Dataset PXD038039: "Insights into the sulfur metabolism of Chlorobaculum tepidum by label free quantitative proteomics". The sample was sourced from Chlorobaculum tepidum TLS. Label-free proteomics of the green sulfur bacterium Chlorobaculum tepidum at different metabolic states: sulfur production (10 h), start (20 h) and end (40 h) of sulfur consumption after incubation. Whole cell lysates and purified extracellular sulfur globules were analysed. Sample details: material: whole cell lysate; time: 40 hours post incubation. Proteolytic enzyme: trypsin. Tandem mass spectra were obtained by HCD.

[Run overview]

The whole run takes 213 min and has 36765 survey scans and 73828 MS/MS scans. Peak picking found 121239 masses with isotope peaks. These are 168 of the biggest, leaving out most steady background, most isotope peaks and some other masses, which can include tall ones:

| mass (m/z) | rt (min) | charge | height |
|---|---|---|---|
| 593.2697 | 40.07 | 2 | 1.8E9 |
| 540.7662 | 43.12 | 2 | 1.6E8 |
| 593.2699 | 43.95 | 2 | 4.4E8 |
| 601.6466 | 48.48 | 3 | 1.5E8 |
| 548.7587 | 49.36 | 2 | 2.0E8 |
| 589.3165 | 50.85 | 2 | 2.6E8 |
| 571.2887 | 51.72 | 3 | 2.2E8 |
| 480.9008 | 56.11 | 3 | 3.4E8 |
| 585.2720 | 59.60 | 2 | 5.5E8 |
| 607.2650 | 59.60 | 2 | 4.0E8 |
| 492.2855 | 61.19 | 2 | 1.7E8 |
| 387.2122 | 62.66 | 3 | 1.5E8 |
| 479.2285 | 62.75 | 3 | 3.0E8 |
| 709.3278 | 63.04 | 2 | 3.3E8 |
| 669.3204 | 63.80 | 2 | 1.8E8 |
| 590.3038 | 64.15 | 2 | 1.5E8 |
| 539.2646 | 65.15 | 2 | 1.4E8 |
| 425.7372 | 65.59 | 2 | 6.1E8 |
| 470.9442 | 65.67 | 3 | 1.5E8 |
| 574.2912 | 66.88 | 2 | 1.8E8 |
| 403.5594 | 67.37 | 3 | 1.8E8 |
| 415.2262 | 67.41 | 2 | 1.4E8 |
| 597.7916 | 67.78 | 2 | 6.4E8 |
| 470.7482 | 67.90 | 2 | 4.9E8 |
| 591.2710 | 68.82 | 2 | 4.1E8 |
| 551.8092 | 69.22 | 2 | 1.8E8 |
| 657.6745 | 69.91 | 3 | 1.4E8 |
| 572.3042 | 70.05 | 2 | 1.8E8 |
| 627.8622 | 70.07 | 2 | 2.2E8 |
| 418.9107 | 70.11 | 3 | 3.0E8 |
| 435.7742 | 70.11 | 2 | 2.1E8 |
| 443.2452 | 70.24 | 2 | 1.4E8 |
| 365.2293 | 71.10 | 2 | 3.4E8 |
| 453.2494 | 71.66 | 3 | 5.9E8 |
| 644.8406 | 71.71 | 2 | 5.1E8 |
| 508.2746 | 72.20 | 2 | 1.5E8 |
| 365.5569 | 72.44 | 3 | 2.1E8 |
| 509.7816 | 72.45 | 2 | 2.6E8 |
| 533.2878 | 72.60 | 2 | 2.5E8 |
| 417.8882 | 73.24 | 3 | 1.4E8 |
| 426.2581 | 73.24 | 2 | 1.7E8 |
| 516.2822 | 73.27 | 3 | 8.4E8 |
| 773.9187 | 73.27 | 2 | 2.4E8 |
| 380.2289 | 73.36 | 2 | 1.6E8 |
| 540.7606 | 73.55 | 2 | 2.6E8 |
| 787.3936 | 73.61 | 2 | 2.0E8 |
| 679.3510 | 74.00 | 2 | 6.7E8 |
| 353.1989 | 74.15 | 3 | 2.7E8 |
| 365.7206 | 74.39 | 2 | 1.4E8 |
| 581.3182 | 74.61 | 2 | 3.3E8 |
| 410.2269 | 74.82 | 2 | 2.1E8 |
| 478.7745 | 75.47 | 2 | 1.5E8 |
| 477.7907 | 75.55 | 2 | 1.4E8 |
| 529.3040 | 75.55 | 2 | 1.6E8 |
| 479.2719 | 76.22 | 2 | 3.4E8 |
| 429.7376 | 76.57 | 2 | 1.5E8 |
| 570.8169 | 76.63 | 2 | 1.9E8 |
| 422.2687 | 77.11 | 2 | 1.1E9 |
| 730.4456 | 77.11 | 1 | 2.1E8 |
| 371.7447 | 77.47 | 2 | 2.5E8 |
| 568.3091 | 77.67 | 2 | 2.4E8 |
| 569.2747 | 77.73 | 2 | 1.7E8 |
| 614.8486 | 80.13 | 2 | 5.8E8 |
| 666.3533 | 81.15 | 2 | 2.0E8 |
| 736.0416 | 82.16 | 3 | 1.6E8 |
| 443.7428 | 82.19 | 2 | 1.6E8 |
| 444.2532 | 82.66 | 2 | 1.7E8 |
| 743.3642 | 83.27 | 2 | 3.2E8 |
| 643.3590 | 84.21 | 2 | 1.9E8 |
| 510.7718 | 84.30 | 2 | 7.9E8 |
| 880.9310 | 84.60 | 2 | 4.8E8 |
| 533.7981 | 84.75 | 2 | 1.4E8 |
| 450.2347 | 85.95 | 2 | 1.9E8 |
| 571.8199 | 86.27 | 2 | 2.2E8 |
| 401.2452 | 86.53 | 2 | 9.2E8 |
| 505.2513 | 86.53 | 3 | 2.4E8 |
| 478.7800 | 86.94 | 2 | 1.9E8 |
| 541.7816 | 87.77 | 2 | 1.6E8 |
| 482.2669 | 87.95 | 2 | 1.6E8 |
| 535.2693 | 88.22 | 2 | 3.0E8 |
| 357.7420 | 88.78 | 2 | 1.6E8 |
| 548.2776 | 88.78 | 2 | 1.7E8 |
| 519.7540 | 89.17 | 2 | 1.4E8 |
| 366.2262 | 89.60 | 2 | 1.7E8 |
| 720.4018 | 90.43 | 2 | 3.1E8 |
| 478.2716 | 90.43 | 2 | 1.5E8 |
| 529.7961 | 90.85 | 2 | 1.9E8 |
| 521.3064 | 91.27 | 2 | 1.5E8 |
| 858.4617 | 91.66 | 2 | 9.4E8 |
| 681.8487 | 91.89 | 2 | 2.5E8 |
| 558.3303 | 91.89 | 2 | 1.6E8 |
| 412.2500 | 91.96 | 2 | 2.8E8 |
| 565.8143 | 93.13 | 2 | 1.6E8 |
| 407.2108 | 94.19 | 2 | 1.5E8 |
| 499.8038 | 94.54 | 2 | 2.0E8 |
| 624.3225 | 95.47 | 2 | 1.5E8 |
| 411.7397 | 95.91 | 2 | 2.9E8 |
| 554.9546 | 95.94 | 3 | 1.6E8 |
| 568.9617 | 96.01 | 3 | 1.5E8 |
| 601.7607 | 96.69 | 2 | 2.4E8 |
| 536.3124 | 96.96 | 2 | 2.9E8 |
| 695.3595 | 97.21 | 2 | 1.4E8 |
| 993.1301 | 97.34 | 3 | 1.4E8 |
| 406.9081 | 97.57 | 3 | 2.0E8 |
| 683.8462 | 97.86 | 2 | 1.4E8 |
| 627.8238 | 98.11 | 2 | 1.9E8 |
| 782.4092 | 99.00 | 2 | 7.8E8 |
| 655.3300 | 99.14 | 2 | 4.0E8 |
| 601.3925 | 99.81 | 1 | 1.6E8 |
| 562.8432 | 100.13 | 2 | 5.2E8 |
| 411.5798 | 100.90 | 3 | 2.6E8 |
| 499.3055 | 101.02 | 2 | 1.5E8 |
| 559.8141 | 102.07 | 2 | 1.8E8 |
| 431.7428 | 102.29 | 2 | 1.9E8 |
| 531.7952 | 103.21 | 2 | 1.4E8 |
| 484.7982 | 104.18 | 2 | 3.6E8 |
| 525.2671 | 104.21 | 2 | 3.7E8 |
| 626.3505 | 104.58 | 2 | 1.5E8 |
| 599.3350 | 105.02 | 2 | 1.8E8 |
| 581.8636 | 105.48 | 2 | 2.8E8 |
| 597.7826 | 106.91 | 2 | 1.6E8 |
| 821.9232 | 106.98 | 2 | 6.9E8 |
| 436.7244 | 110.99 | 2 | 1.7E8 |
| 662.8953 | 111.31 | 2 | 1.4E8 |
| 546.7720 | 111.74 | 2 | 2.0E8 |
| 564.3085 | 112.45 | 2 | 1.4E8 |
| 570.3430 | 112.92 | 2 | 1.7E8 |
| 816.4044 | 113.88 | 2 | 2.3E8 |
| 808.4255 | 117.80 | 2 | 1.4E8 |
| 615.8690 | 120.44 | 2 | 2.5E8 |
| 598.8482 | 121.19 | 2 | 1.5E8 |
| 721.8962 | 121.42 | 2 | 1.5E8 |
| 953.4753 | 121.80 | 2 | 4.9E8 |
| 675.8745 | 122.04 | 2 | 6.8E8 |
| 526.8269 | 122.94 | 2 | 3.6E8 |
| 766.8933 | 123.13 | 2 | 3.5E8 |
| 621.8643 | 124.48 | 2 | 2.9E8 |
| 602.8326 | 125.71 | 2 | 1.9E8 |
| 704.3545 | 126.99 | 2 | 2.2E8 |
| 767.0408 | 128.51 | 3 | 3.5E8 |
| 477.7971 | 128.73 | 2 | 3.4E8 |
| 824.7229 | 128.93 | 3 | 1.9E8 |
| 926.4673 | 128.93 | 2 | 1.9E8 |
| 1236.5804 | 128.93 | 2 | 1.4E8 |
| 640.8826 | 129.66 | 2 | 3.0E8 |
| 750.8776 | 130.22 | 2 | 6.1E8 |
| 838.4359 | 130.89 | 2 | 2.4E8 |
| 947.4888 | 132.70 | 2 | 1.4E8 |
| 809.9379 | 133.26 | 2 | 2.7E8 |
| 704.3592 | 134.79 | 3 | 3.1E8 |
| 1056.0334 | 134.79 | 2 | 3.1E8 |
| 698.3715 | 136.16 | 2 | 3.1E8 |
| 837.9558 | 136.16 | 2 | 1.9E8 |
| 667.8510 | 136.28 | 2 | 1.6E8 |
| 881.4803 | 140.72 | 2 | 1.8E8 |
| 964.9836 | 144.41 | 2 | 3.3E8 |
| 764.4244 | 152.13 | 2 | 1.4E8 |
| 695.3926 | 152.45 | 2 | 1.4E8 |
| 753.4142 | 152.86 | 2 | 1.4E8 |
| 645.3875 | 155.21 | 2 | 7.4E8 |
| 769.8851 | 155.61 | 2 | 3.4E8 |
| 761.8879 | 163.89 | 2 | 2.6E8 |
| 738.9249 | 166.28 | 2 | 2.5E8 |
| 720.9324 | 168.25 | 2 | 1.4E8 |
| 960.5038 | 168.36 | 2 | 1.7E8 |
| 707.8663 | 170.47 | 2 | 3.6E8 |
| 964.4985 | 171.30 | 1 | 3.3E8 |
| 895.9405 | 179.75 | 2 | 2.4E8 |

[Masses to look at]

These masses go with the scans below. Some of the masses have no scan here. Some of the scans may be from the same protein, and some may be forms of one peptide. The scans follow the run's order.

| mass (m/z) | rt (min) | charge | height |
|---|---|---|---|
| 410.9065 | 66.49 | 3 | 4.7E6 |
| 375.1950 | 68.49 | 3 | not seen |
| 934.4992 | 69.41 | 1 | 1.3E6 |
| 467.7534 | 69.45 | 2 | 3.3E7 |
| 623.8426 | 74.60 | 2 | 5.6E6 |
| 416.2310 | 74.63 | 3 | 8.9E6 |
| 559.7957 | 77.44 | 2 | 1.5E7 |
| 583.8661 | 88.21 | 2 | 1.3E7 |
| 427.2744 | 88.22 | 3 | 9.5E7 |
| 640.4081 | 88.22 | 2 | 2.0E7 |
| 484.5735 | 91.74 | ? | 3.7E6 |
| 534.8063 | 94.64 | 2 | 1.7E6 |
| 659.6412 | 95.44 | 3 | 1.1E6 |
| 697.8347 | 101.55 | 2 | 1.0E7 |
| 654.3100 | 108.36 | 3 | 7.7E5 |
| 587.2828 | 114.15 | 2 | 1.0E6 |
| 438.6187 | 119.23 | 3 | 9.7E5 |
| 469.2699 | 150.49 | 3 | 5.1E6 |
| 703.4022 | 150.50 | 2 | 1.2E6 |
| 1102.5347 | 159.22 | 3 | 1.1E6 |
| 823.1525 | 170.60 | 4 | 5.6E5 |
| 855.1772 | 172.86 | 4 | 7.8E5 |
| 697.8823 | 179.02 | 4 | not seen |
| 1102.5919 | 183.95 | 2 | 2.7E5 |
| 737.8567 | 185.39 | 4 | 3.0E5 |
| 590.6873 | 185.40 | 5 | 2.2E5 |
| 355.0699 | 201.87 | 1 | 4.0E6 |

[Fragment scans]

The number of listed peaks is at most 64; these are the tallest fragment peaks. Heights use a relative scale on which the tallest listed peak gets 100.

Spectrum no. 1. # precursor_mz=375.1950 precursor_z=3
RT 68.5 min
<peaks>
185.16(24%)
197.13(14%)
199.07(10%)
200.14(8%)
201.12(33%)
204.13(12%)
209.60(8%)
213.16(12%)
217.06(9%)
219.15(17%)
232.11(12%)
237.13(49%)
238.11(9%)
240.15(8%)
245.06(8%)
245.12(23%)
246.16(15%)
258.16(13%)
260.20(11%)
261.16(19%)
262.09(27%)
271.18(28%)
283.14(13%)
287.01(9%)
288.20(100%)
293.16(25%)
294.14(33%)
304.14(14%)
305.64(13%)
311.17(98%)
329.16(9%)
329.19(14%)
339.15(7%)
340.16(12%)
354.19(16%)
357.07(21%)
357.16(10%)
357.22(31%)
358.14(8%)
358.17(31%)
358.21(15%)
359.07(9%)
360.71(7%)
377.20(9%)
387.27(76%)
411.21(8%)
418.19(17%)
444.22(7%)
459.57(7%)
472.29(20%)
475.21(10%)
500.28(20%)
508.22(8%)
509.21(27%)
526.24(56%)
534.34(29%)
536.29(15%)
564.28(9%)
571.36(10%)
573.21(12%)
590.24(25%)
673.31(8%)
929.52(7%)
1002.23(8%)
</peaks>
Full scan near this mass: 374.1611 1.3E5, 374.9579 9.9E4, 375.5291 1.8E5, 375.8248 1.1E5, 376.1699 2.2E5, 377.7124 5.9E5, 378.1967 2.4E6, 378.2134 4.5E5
Proposed peptides:
  RM[Oxidation]NGDFVIR, confident
From: Glutamate--tRNA ligase (gltX, Q9F724)
Assignments: 209.60 [b(3)++] | 238.11 [b(4)++] | 240.15 [b(2)-CH4SO] | 271.18 [y(2)-NH3] | 288.20 [y(2)] | 304.14 [b(2)] | 354.19 [b(3)-CH4SO] | 387.27 [y(3)] | 411.21 [b(4)-CH4SO] | 418.19 [b(3)] | 475.21 [b(4)] | 526.24 [b(5)-CH4SO] | 534.34 [y(4)] | 573.21 [b(5)-NH3] | 590.24 [b(5)] | 673.31 [b(6)-CH4SO]

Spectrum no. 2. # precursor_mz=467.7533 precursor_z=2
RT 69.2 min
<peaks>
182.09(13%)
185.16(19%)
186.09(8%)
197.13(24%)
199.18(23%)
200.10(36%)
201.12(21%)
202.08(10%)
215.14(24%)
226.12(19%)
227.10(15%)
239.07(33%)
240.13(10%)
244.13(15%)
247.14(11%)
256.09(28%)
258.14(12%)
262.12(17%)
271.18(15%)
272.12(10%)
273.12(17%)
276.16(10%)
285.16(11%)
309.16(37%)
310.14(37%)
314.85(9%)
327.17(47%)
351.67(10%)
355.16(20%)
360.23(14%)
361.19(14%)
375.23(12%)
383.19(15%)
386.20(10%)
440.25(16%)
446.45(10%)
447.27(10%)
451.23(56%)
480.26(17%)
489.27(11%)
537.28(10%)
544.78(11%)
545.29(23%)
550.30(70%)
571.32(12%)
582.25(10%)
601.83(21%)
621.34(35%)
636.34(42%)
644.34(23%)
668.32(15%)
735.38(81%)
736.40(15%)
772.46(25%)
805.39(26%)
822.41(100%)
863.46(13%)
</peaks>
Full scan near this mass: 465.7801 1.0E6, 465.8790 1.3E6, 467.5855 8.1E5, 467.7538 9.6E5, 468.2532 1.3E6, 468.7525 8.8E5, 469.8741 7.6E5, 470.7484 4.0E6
Proposed peptides:
  AGAVFNVEK, probable
From: Glutamate--tRNA ligase (gltX, Q9F724)
Assignments: 182.09 [b(3)-H2O] | 200.10 [b(3)] | 258.14 [y(2)-H2O] | 276.16 [y(2)] | 375.23 [y(3)] | 489.27 [y(4)] | 636.34 [y(5)] | 863.46 [y(8)]
Further peaks fit a co-eluting peptide: LSNAVFER/2 at m/z 468.25, with 201.12 [b(2)] | 386.20 [b(4)] | 451.23 [y(3)] | 550.30 [y(4)] | 621.34 [y(5)] | 735.38 [y(6)] | 822.41 [y(7)]

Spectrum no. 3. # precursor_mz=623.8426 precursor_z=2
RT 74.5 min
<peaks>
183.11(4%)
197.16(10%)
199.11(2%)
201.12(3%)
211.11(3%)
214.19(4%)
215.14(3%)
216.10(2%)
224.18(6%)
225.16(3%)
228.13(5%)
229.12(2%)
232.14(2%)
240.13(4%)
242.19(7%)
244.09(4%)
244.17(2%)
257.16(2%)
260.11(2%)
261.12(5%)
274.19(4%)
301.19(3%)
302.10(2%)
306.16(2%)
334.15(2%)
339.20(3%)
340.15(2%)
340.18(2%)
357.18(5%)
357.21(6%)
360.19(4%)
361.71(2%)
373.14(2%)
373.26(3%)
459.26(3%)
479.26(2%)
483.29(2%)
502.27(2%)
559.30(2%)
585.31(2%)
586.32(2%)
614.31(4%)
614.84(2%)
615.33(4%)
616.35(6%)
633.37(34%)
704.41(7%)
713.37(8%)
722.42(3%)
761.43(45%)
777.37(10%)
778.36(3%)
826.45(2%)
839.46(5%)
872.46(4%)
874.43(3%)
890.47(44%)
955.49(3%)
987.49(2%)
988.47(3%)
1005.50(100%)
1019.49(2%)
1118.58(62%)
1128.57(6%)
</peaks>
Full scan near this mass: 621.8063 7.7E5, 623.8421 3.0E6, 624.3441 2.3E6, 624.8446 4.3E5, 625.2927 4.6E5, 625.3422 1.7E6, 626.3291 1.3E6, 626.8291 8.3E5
Proposed peptides:
  KLDEGAPYVVR, confident
From: Glutamate--tRNA ligase (gltX, Q9F724)
Assignments: 201.12 [int. LD-CO] | 214.19 [a(2)] | 224.18 [b(2)-H2O] | 225.16 [b(2)-NH3] | 229.12 [int. LD] | 242.19 [b(2)] | 257.16 [y(2)-NH3] | 261.12 [int. PY] | 274.19 [y(2)] | 302.10 [int. DEG] | 339.20 [b(3)-H2O] | 340.18 [b(3)-NH3] | 357.21 [b(3)] | 360.19 [int. PYV] | 373.14 [int. DEGA] | 373.26 [y(3)] | 459.26 [int. PYVV] | 586.32 [a(6)] | 614.31 [b(6)] | 614.84 [precursor-H2O++] | 615.33 [precursor-NH3++] | 616.35 [y(5)-NH3] | 633.37 [y(5)] | 704.41 [y(6)] | 761.43 [y(7)] | 872.46 [y(8)-H2O] | 874.43 [b(8)] | 890.47 [y(8)] | 955.49 [b(9)-H2O] | 987.49 [y(9)-H2O] | 988.47 [y(9)-NH3] | 1005.50 [y(9)] | 1118.58 [y(10)]

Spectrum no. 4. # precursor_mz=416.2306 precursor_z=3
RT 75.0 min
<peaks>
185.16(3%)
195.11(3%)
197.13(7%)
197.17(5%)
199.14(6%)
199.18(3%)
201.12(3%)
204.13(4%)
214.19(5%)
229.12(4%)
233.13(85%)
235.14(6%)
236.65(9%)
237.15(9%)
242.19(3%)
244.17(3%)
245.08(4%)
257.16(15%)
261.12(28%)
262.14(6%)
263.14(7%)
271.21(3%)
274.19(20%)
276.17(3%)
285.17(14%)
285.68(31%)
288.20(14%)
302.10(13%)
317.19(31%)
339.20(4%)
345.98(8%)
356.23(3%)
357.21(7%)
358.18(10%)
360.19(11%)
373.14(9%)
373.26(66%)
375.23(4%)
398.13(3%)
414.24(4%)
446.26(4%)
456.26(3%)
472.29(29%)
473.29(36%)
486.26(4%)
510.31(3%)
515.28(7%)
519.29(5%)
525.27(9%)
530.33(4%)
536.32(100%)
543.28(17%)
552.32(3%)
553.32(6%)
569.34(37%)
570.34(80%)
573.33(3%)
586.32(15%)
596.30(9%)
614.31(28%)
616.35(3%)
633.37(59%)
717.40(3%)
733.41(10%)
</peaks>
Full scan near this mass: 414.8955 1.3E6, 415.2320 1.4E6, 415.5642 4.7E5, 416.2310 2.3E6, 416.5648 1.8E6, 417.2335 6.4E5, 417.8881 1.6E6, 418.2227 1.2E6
Same neutral mass as scan 3, in a different charge state. Shared peaks include that scan's b(2), b(3), b(6), y(2), y(3) and y(5).
Proposed peptides:
  KLDEGAPYVVR, confident
From: Glutamate--tRNA ligase (gltX, Q9F724)
Assignments: 199.14 [int. VV] | 201.12 [int. LD-CO] | 214.19 [a(2)] | 229.12 [int. LD] | 233.13 [int. PY-CO] | 242.19 [b(2)] | 245.08 [int. DE] | 257.16 [y(2)-NH3] | 261.12 [int. PY] | 263.14 [b(5)-H2O++] | 274.19 [y(2)] | 302.10 [int. DEG] | 317.19 [y(5)++] | 339.20 [b(3)-H2O] | 356.23 [y(3)-NH3] | 357.21 [b(3)] | 360.19 [int. PYV] | 373.14 [int. DEGA] | 373.26 [y(3)] | 486.26 [b(4)] | 515.28 [a(5)] | 519.29 [y(4)-NH3] | 525.27 [b(5)-H2O] | 536.32 [y(4)] | 543.28 [b(5)] | 586.32 [a(6)] | 596.30 [b(6)-H2O] | 614.31 [b(6)] | 616.35 [y(5)-NH3] | 633.37 [y(5)]

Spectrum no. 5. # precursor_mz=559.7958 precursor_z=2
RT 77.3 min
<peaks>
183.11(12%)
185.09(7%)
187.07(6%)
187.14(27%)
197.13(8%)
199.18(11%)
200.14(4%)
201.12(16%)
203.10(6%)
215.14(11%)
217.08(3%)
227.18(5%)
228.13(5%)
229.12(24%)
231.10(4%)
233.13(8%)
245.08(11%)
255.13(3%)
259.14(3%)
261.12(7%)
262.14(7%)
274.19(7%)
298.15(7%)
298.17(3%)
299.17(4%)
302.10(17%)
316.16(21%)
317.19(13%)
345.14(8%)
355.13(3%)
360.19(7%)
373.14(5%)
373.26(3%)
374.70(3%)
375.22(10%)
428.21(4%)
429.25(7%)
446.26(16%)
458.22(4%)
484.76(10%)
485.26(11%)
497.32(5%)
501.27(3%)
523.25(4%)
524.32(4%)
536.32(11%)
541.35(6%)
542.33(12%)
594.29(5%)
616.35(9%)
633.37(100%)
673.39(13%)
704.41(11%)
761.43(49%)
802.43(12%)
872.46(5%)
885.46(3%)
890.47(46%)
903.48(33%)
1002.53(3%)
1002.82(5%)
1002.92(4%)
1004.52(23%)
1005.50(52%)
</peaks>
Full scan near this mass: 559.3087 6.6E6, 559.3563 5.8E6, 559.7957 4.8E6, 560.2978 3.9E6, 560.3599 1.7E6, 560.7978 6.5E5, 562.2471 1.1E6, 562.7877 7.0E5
Relative to scan 4, the neutral mass is about 128.09 Da lighter. Recurring here: that scan's y(2), y(3), y(4), y(5) and y(5)++. Shifted by that mass: scan 4's b(3) to 229.12 (b(2) here).
Proposed peptides:
  LDEGAPYVVR, confident
From: Glutamate--tRNA ligase (gltX, Q9F724)
Assignments: 187.07 [int. EG] | 201.12 [a(2)] | 217.08 [int. DE-CO] | 229.12 [b(2)] | 233.13 [int. PY-CO] | 245.08 [int. DE] | 261.12 [int. PY] | 274.19 [y(2)] | 302.10 [int. DEG] | 317.19 [y(5)++] | 360.19 [int. PYV] | 373.14 [int. DEGA] | 373.26 [y(3)] | 536.32 [y(4)] | 616.35 [y(5)-NH3] | 633.37 [y(5)] | 704.41 [y(6)] | 761.43 [y(7)] | 872.46 [y(8)-H2O] | 890.47 [y(8)] | 1005.50 [y(9)]
Further peaks fit a co-eluting peptide: ITTENLALDK/2 at m/z 559.31, with 215.14 [b(2)] | 262.14 [y(2)] | 375.22 [y(3)] | 446.26 [y(4)] | 673.39 [y(6)] | 802.43 [y(7)] | 903.48 [y(8)] | 1004.52 [y(9)]

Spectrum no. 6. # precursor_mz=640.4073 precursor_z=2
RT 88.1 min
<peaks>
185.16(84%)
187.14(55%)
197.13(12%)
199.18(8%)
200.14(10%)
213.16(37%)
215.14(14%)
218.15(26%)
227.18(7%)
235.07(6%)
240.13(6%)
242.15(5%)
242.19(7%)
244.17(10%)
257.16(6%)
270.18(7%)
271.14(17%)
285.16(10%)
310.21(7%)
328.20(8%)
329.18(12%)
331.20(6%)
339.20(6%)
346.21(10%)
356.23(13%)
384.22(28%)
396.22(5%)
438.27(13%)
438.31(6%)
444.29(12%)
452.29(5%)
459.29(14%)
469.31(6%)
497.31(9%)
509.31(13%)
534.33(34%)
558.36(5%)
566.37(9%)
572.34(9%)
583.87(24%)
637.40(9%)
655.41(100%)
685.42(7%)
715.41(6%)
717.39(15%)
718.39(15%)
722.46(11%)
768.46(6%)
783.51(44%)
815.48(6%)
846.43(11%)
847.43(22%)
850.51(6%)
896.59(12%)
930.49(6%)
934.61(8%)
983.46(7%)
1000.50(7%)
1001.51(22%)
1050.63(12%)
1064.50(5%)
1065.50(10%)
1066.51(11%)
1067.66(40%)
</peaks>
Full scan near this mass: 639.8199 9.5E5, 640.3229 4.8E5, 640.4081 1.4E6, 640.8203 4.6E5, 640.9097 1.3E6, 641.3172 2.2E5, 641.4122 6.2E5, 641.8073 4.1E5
Proposed peptides:
  IVGNIKPVLQAK, confident
From: Glutamate--tRNA ligase (gltX, Q9F724)
Assignments: 185.16 [a(2)] | 197.13 [int. PV] | 200.14 [y(2)-H2O] | 213.16 [b(2)] | 218.15 [y(2)] | 242.15 [int. LQ] | 242.19 [a(3)] | 270.18 [b(3)] | 271.14 [int. VGN] | 285.16 [int. GNI] | 310.21 [int. PVL] | 328.20 [y(3)-H2O] | 329.18 [y(3)-NH3] | 346.21 [y(3)] | 356.23 [a(4)] | 384.22 [b(4)] | 438.27 [int. PVLQ] | 438.31 [int. IKPV] | 459.29 [y(4)] | 469.31 [a(5)] | 497.31 [b(5)] | 509.31 [int. PVLQA] | 534.33 [y(10)++] | 558.36 [y(5)] | 583.87 [y(11)++] | 655.41 [y(6)] | 722.46 [b(7)] | 783.51 [y(7)] | 896.59 [y(8)] | 934.61 [b(9)] | 1050.63 [y(10)-NH3] | 1067.66 [y(10)]
Further peaks fit a co-eluting peptide: TIAM[Oxidation]EGTDGLVR/2 at m/z 639.82, with 215.14 [b(2)] | 444.29 [y(4)] | 717.39 [y(7)] | 846.43 [y(8)] | 1064.50 [y(10)]

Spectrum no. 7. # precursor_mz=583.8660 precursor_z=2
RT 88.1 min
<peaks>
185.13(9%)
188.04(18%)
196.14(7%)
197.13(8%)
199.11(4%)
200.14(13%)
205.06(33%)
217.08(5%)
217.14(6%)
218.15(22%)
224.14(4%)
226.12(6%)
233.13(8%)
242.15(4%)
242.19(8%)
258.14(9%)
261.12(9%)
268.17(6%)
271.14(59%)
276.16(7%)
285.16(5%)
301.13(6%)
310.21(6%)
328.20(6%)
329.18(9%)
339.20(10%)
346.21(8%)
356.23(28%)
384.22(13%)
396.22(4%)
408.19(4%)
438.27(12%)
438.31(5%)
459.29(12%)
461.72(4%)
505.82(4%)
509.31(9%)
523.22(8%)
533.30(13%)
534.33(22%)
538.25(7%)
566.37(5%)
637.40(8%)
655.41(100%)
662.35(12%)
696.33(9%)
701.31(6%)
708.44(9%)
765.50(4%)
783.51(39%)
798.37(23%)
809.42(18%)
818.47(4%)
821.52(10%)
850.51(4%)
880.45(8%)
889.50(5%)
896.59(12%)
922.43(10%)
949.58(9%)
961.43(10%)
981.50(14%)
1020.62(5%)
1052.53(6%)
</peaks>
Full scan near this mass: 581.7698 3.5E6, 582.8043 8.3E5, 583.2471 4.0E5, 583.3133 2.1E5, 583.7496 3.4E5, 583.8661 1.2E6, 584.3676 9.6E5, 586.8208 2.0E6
Relative to scan 6, this peptide measures about 113.08 Da lighter. The two peak together, so the shorter may have broken off the longer in the ion source. Recurring here: that scan's y(2), y(3), y(4), y(6), y(7), y(8) and y(10)++. Shifted by that mass: that scan's b(4) to 271.14 (b(3) here), b(5) to 384.22 (b(4) here), b(9) to 821.52 (b(8) here).
Proposed peptides:
  VGNIKPVLQAK, confident
From: Glutamate--tRNA ligase (gltX, Q9F724)
Assignments: 197.13 [int. PV] | 200.14 [y(2)-H2O] | 218.15 [y(2)] | 242.15 [int. LQ] | 242.19 [int. IK] | 271.14 [b(3)] | 285.16 [int. GNI] | 310.21 [int. PVL] | 328.20 [y(3)-H2O] | 329.18 [y(3)-NH3] | 346.21 [y(3)] | 356.23 [a(4)] | 384.22 [b(4)] | 438.27 [int. PVLQ] | 438.31 [int. IKPV] | 459.29 [y(4)] | 505.82 [y(9)++] | 509.31 [int. PVLQA] | 534.33 [y(10)++] | 655.41 [y(6)] | 708.44 [b(7)] | 783.51 [y(7)] | 821.52 [b(8)] | 896.59 [y(8)] | 949.58 [b(9)] | 1020.62 [b(10)]

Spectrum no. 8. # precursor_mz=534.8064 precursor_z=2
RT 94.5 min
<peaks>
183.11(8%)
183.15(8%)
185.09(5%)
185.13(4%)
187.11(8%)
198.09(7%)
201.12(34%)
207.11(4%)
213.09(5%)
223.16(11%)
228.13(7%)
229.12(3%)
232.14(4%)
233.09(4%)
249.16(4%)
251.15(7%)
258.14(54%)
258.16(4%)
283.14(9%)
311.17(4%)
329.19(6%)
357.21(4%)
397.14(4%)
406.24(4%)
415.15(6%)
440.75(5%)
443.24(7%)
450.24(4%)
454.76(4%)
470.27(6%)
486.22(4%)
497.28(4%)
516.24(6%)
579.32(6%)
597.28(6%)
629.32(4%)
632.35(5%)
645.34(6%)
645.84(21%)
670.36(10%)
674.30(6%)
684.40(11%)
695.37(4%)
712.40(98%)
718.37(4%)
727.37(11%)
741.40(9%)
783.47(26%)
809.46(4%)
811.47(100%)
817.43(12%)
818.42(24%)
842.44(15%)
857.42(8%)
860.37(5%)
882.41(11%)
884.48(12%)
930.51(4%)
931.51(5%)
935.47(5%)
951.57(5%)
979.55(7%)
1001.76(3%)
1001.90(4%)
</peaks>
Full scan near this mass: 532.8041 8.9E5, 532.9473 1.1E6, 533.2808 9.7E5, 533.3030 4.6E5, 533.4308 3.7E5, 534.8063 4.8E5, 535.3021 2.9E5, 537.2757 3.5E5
Proposed peptides:
  AIERIEVPAA, confident
From: Glutamate--tRNA ligase (gltX, Q9F724)
Assignments: 185.13 [b(2)] | 201.12 [int. EV-CO] | 229.12 [int. EV] | 258.14 [y(3)] | 357.21 [y(4)] | 406.24 [b(7)++] | 454.76 [b(8)++] | 470.27 [b(4)] | 684.40 [a(6)] | 695.37 [b(6)-NH3] | 712.40 [b(6)] | 783.47 [a(7)] | 811.47 [b(7)] | 884.48 [y(8)] | 979.55 [b(9)]

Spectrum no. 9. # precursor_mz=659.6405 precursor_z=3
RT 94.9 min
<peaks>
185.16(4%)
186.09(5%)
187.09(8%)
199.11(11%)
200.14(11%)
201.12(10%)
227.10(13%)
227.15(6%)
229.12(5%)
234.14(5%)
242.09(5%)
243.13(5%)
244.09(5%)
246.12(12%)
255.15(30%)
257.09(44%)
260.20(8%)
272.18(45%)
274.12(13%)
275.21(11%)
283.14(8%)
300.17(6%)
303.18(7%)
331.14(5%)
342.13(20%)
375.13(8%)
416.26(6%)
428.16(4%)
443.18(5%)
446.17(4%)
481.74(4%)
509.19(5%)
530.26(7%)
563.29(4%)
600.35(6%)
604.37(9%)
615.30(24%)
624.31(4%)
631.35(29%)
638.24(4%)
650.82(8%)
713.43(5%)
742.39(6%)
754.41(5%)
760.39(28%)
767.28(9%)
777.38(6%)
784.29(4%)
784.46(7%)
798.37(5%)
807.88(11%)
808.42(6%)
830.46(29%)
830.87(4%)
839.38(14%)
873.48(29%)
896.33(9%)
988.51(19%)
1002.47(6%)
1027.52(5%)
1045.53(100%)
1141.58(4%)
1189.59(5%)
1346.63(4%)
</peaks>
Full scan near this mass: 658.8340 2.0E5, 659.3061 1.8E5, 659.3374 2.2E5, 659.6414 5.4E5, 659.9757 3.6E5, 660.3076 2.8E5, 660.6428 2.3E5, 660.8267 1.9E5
Proposed peptides:
  WLPEDM[Oxidation]GGNMPESEIKK, likely
  WLPEDMGGNM[Oxidation]PESEIKK, unlikely
The site of the modification is ambiguous.
From: Glutamate--tRNA ligase (gltX, Q9F724)
Assignments for the leading candidate: 272.18 [a(2)] | 275.21 [y(2)] | 300.17 [b(2)] | 604.37 [y(5)] | 830.46 [y(7)] | 830.87 [y(15)-NH3++] | 839.38 [y(15)++] | 1189.59 [y(11)]

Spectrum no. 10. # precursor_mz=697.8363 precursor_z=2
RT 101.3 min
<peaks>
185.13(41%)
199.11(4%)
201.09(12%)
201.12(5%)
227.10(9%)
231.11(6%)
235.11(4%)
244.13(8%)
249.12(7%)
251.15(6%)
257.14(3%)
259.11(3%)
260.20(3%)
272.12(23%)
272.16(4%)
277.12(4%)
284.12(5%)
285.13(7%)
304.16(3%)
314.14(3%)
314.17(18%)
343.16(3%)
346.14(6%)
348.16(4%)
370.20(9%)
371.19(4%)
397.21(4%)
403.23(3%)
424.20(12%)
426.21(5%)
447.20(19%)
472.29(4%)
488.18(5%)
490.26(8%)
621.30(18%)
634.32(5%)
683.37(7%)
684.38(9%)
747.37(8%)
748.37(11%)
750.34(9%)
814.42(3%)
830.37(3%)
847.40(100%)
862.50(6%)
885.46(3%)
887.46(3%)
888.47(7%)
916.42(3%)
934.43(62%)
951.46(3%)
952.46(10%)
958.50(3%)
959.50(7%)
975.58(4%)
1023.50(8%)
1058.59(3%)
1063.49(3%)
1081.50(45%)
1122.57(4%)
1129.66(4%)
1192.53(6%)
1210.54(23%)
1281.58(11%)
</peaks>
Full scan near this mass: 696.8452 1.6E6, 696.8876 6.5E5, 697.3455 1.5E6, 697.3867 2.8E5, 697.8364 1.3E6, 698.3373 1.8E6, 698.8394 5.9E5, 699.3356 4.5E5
Proposed peptides:
  LAEFSPEMSVER, confident
From: Glutamate--tRNA ligase (gltX, Q9F724)
Assignments: 185.13 [b(2)] | 199.11 [int. PE-CO] | 201.09 [int. AE] | 227.10 [int. PE] | 235.11 [int. FS] | 249.12 [int. EF-CO] | 259.11 [int. EF-H2O] | 277.12 [int. EF] | 304.16 [y(2)] | 314.14 [int. SPE] | 314.17 [b(3)] | 348.16 [int. AEF] | 403.23 [y(3)] | 424.20 [y(7)++] | 490.26 [y(4)] | 621.30 [y(5)] | 750.34 [y(6)] | 830.37 [y(7)-NH3] | 847.40 [y(7)] | 916.42 [y(8)-H2O] | 934.43 [y(8)] | 1063.49 [y(9)-H2O] | 1081.50 [y(9)] | 1192.53 [y(10)-H2O] | 1210.54 [y(10)] | 1281.58 [y(11)]
Further peaks fit a co-eluting peptide: DGVVAGFPM[Oxidation]QDIK/2 at m/z 696.84, with 260.20 [y(2)] | 272.12 [b(3)] | 371.19 [b(4)] | 747.37 [y(6)] | 951.46 [y(8)]

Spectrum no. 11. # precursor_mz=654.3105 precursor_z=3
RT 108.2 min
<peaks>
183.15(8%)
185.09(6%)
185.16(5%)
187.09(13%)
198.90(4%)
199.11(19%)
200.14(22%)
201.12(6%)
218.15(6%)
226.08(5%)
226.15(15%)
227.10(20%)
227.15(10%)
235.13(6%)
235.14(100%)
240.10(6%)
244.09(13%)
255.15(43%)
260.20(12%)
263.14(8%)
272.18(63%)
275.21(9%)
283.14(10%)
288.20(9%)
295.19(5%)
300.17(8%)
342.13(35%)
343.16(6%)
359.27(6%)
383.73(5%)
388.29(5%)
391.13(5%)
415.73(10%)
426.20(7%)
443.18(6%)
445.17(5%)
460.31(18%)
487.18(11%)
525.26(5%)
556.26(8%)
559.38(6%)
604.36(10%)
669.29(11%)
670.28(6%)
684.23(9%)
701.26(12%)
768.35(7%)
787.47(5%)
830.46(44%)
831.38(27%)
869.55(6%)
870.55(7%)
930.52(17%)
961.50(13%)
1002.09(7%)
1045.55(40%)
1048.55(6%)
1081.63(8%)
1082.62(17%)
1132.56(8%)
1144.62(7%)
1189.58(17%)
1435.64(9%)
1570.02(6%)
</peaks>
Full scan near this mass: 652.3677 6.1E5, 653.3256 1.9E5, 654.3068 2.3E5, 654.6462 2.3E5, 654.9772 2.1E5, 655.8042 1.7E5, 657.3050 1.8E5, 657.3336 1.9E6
Proposed peptides:
  WLPEDMGGNMPESEIKK, confident
From: Glutamate--tRNA ligase (gltX, Q9F724)
Assignments: 272.18 [a(2)] | 275.21 [y(2)] | 300.17 [b(2)] | 342.13 [int. PED] | 388.29 [y(3)] | 415.73 [y(7)++] | 443.18 [int. PESE] | 445.17 [int. MPES] | 556.26 [int. PESEI] | 604.36 [y(5)] | 830.46 [y(7)] | 831.38 [y(15)++] | 961.50 [y(8)] | 1132.56 [y(10)] | 1189.58 [y(11)] | 1435.64 [y(13)]

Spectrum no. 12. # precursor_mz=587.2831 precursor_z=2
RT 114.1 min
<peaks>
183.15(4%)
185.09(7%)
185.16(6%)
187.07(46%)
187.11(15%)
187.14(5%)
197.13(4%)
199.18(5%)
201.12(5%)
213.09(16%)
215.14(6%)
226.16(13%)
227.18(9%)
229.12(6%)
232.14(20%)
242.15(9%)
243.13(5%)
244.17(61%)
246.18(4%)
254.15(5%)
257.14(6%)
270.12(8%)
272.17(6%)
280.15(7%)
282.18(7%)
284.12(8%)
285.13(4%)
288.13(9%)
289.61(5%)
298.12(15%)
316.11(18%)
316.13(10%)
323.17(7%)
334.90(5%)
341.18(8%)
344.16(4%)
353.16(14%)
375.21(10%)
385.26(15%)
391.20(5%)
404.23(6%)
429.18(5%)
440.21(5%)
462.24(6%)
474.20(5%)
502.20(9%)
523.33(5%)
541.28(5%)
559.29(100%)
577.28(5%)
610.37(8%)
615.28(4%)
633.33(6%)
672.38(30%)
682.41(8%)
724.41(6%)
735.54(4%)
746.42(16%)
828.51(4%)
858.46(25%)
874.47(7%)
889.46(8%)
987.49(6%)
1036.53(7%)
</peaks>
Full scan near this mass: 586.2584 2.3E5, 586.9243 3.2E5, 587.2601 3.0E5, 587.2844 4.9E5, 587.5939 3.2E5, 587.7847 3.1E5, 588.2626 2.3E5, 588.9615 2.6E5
Proposed peptides:
  GEEWLPSMPK, confident
From: Glutamate--tRNA ligase (gltX, Q9F724)
Assignments: 185.09 [int. PS] | 187.07 [b(2)] | 226.16 [y(2)-H2O] | 244.17 [y(2)] | 280.15 [y(5)++] | 288.13 [int. EW-CO] | 298.12 [int. EW-H2O] | 316.11 [b(3)] | 316.13 [int. EW] | 375.21 [y(3)] | 462.24 [y(4)] | 474.20 [a(4)] | 502.20 [b(4)] | 541.28 [y(5)-H2O] | 559.29 [y(5)] | 615.28 [b(5)] | 672.38 [y(6)] | 858.46 [y(7)]

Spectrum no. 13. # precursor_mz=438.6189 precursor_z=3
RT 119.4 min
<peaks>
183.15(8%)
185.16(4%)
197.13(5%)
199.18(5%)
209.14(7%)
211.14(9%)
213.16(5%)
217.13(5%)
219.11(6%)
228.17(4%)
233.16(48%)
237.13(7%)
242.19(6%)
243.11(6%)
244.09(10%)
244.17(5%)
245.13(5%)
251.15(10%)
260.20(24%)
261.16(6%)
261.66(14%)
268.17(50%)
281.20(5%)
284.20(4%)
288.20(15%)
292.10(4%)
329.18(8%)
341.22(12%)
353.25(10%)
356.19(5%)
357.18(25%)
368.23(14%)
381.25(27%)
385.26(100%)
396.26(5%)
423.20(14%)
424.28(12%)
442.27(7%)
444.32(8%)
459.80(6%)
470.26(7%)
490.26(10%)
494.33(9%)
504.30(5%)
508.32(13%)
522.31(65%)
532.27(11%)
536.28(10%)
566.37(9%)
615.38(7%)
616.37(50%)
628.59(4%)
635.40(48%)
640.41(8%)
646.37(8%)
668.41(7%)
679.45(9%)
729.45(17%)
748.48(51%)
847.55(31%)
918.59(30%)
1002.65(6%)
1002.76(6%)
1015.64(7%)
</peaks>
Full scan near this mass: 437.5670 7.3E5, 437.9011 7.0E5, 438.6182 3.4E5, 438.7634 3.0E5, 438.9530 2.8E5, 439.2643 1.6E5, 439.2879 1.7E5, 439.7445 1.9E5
Proposed peptides:
  GLKPAVLIHPIR, confident
From: Glutamate--tRNA ligase (gltX, Q9F724)
Assignments: 183.15 [int. PI-CO] | 185.16 [int. VL-CO] | 211.14 [int. PI] | 213.16 [int. VL] | 242.19 [int. LK] | 251.15 [int. IH] | 261.66 [y(4)++] | 268.17 [int. PAV] | 281.20 [b(3)-H2O] | 284.20 [int. AVL] | 288.20 [y(2)] | 368.23 [y(3)-NH3] | 381.25 [int. PAVL] | 385.26 [y(3)] | 396.26 [b(4)] | 424.28 [y(7)++] | 459.80 [y(8)++] | 494.33 [int. PAVLI] | 504.30 [y(4)-H2O] | 508.32 [y(9)++] | 522.31 [y(4)] | 566.37 [b(6)] | 635.40 [y(5)] | 679.45 [b(7)] | 748.48 [y(6)] | 847.55 [y(7)] | 918.59 [y(8)] | 1015.64 [y(9)]

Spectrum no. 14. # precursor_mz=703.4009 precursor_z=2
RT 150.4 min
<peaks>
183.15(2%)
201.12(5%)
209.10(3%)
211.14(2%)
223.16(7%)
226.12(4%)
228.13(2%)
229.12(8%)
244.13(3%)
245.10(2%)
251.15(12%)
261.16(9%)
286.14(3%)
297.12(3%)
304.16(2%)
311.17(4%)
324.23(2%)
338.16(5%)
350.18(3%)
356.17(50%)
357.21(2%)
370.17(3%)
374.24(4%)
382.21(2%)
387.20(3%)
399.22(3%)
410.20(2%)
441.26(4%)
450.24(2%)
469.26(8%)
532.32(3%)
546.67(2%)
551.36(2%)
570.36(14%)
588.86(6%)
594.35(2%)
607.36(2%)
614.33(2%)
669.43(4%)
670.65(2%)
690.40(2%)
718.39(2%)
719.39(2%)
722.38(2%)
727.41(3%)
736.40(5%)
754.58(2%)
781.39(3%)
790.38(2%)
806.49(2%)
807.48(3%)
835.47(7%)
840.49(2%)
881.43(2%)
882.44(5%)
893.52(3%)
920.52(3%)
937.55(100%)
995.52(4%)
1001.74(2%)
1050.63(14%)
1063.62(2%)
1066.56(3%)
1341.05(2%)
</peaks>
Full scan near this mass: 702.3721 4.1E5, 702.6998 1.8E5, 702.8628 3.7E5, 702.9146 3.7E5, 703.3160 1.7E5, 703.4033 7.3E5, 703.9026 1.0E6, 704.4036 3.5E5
Proposed peptides:
  FAHLPLLLNPDR, confident
From: Glutamate--tRNA ligase (gltX, Q9F724)
Assignments: 183.15 [int. LP-CO] | 209.10 [int. AH] | 211.14 [int. LP] | 223.16 [int. HL-CO] | 228.13 [int. LN] | 251.15 [int. HL] | 324.23 [int. LPL] | 338.16 [b(3)-H2O] | 356.17 [b(3)] | 370.17 [y(3)-NH3] | 387.20 [y(3)] | 441.26 [a(4)] | 469.26 [b(4)] | 551.36 [int. PLLLN] | 594.35 [y(10)++] | 614.33 [y(5)] | 727.41 [y(6)] | 840.49 [y(7)] | 920.52 [y(8)-NH3] | 937.55 [y(8)] | 1050.63 [y(9)]

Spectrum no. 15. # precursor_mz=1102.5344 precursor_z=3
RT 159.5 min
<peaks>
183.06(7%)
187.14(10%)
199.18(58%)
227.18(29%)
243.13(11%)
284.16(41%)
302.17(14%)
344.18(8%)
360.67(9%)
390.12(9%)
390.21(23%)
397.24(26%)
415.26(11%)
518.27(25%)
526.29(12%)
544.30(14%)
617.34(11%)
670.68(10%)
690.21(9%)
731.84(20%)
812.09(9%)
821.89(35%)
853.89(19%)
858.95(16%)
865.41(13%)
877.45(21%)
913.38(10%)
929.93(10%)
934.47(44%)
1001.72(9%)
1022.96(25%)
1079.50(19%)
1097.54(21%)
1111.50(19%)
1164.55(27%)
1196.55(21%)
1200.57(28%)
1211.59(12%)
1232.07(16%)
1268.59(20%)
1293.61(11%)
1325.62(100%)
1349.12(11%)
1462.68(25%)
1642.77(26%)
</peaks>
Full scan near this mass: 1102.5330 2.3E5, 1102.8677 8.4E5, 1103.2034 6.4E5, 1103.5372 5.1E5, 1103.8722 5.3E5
Proposed peptides:
  LISTLEWAGIIADESPM[Oxidation]HGGNYGPYVQSQR, probable
From: Glutamate--tRNA ligase (gltX, Q9F724)
Assignments: 199.18 [a(2)] | 227.18 [b(2)] | 243.13 [int. LE] | 284.16 [int. IST-H2O] | 302.17 [int. IST] | 344.18 [int. TLE] | 390.21 [y(3)] | 397.24 [b(4)-H2O] | 415.26 [b(4)] | 518.27 [y(4)] | 617.34 [y(5)] | 731.84 [y(13)++] | 821.89 [y(15)-CH4SO++] | 853.89 [y(15)++] | 877.45 [y(7)] | 934.47 [y(8)] | 1079.50 [y(20)-CH4SO++] | 1097.54 [y(9)] | 1111.50 [y(20)++] | 1164.55 [y(22)-CH4SO++] | 1196.55 [y(22)++] | 1211.59 [y(10)] | 1232.07 [y(23)++] | 1268.59 [y(11)] | 1325.62 [y(12)] | 1462.68 [y(13)] | 1642.77 [y(15)-CH4SO]

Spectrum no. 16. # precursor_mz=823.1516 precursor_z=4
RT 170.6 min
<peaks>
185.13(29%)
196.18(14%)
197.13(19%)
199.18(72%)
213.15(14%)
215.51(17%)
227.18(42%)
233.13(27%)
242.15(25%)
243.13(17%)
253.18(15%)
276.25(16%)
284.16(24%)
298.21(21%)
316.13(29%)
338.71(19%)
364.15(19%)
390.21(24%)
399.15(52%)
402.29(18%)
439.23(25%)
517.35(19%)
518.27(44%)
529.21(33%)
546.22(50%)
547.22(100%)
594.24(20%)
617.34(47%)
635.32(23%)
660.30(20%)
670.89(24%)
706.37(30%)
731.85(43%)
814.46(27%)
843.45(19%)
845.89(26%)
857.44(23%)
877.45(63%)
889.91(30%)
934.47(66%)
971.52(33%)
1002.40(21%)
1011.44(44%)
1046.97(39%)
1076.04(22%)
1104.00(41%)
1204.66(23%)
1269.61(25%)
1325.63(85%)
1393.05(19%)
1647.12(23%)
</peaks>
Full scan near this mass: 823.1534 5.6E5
Against scan 15, the neutral mass is about 16.00 Da lighter. Recurring here: scan 15's b(2), y(3), y(4), y(5), y(7), y(8), y(12) and y(13)++. Shifted by that mass, divided by the ion's charge: scan 15's y(15)++ to 845.89.
Proposed peptides:
  LISTLEWAGIIADESPMHGGNYGPYVQSQR, probable
From: Glutamate--tRNA ligase (gltX, Q9F724)
Assignments: 185.13 [int. IA] | 199.18 [a(2)] | 227.18 [b(2)] | 242.15 [int. AGI] | 243.13 [int. LE] | 298.21 [int. IIA] | 316.13 [int. EW] | 390.21 [y(3)] | 439.23 [y(7)++] | 518.27 [y(4)] | 594.24 [int. PMHGGN] | 617.34 [y(5)] | 731.85 [y(13)++] | 843.45 [b(7)] | 845.89 [y(15)++] | 877.45 [y(7)] | 934.47 [y(8)] | 971.52 [b(9)] | 1011.44 [y(18)++] | 1046.97 [y(19)++] | 1325.63 [y(12)]

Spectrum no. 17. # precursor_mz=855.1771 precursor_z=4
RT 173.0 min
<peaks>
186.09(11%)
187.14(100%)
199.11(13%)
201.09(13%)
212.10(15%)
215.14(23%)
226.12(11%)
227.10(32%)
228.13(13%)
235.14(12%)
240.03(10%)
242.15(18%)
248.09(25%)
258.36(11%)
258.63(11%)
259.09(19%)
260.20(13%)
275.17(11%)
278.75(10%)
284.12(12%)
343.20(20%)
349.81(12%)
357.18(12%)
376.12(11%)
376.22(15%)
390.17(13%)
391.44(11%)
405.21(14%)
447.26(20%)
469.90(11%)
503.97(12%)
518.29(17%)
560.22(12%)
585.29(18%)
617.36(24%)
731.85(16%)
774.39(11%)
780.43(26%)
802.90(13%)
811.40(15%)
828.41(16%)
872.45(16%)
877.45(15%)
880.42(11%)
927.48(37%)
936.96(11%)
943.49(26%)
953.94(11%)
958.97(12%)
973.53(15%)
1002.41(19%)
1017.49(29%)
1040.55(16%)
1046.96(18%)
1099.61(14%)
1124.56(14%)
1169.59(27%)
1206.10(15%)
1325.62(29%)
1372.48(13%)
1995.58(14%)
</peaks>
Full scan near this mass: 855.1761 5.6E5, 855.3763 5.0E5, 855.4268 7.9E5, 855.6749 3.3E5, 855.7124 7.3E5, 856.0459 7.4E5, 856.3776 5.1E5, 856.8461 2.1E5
Proposed peptides:
  TLPNLELHGLDM[Oxidation]HIGSQIFDPEYYVAATQK selected as M+1, probable
From: Diaminopimelate decarboxylase (lysA, Q8KCP2)
Assignments: 187.14 [a(2)] | 215.14 [b(2)] | 242.15 [int. VAA] | 275.17 [y(2)] | 343.20 [int. VAAT] | 357.18 [int. NLE] | 376.22 [y(3)] | 390.17 [int. PEY] | 405.21 [int. YVAA] | 447.26 [y(4)] | 518.29 [y(5)] | 585.29 [y(10)++] | 617.36 [y(6)] | 780.43 [y(7)] | 828.41 [y(14)-NH3++] | 880.42 [y(15)++] | 936.96 [b(17)++] | 943.49 [y(8)] | 1124.56 [b(20)++] | 1169.59 [y(10)]

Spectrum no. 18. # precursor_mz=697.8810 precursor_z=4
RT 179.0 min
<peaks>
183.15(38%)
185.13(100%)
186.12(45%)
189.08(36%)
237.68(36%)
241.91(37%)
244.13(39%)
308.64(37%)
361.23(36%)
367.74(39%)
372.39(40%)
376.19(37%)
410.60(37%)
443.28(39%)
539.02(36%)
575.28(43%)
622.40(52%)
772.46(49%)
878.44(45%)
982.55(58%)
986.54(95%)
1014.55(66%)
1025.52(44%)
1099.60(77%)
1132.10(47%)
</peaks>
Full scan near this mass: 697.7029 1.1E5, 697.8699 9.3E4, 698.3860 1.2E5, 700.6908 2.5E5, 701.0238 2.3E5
Proposed peptides:
  IAVSGVSFGPSLYHM[Oxidation]LEVLGKEAVLR, possible
From: Glutamate--tRNA ligase (gltX, Q9F724), if the peptide is right
Assignments: 185.13 [b(2)] | 244.13 [int. VSG] | 443.28 [y(8)++] | 772.46 [y(7)] | 982.55 [y(18)-CH4SO++] | 1014.55 [y(18)++]

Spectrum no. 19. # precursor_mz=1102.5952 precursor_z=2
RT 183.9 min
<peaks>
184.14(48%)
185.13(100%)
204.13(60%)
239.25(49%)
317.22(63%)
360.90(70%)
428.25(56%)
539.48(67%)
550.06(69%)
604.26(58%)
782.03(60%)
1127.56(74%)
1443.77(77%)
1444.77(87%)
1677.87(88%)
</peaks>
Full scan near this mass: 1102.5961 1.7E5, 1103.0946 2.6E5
Proposed peptides:
  IAVSGVSFGPSLYHMLEVLGK, probable
From: Glutamate--tRNA ligase (gltX, Q9F724)
Assignments: 185.13 [b(2)] | 204.13 [y(2)] | 317.22 [y(3)] | 428.25 [b(5)] | 1443.77 [y(13)] | 1444.77 [y(13) isotope] | 1677.87 [y(15)]

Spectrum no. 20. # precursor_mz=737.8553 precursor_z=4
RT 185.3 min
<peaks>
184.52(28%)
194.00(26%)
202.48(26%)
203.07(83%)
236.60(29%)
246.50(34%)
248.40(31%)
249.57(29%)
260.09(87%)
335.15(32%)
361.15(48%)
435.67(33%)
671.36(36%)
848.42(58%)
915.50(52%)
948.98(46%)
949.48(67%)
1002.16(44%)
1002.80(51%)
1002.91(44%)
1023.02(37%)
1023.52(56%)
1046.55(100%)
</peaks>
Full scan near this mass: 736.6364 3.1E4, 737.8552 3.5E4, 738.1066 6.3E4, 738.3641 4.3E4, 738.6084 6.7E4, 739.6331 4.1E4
Proposed peptides:
  SDGFPTYHFASVIDDHLMEFTHIIR, possible
From: Glutamate--tRNA ligase (gltX, Q9F724), if the peptide is right
Assignments: 203.07 [b(2)] | 260.09 [b(3)] | 915.50 [y(7)] | 948.98 [y(16)++] | 949.48 [y(16)++ isotope] | 1046.55 [y(8)]

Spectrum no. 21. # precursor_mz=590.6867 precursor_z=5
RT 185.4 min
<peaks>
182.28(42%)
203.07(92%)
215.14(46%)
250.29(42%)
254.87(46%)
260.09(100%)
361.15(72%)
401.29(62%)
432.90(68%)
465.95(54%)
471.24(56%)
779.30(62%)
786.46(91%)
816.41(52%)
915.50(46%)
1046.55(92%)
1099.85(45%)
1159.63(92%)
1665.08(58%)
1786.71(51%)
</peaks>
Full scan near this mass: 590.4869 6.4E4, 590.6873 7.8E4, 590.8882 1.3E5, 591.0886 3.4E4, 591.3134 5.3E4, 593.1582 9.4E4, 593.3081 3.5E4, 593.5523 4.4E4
Proposed peptides:
  SDGFPTYHFASVIDDHLMEFTHIIR selected as M+1, probable
From: Glutamate--tRNA ligase (gltX, Q9F724)
Assignments: 203.07 [b(2)] | 260.09 [b(3)] | 401.29 [y(3)] | 432.90 [y(10)+++] | 471.24 [y(11)+++] | 786.46 [y(6)] | 915.50 [y(7)] | 1046.55 [y(8)] | 1159.63 [y(9)]

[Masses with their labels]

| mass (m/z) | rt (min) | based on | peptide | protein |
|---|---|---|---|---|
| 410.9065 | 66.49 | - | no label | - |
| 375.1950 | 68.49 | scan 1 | RM[Oxidation]NGDFVIR | gltX |
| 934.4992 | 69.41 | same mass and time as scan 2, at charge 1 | AGAVFNVEK | gltX |
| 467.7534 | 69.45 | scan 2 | AGAVFNVEK | gltX |
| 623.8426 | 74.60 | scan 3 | KLDEGAPYVVR | gltX |
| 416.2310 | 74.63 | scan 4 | KLDEGAPYVVR | gltX |
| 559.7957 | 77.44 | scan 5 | LDEGAPYVVR | gltX |
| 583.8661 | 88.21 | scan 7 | VGNIKPVLQAK | gltX |
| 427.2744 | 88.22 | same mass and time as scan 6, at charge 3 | IVGNIKPVLQAK | gltX |
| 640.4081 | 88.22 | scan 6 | IVGNIKPVLQAK | gltX |
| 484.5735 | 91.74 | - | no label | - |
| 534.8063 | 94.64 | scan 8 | AIERIEVPAA | gltX |
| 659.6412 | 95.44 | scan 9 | WLPEDM[Oxidation]GGNMPESEIKK (site uncertain) | gltX |
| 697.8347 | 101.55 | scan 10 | LAEFSPEMSVER | gltX |
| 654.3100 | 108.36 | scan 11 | WLPEDMGGNMPESEIKK | gltX |
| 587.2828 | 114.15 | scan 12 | GEEWLPSMPK | gltX |
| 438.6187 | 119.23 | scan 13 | GLKPAVLIHPIR | gltX |
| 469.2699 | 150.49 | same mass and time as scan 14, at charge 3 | FAHLPLLLNPDR | gltX |
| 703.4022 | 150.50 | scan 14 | FAHLPLLLNPDR | gltX |
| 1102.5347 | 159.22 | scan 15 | LISTLEWAGIIADESPM[Oxidation]HGGNYGPYVQSQR | gltX |
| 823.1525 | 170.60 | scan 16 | LISTLEWAGIIADESPMHGGNYGPYVQSQR | gltX |
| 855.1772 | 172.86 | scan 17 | TLPNLELHGLDM[Oxidation]HIGSQIFDPEYYVAATQK selected as M+1 | lysA |
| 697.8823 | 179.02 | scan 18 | IAVSGVSFGPSLYHM[Oxidation]LEVLGKEAVLR (uncertain) | gltX, if the peptide is right |
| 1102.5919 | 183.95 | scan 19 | IAVSGVSFGPSLYHMLEVLGK | gltX |
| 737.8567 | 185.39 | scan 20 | SDGFPTYHFASVIDDHLMEFTHIIR (uncertain) | gltX, if the peptide is right |
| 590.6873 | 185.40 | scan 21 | SDGFPTYHFASVIDDHLMEFTHIIR selected as M+1 | gltX |
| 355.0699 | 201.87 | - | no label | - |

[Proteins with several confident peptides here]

- Scans 1, 2, 3, 4, 5, 6, 7, 8, 9, 10, 11, 12, 13, 14, 15, 16, 19 and 21: 15 peptides of Glutamate--tRNA ligase (gltX, Q9F724). These scans cover residues 35-43, 60-89, 136-163, 197-231, 246-257, 319-327, 344-367, 452-484 and 494-503 of its 503 residues. Scans 18 and 20 may belong here too.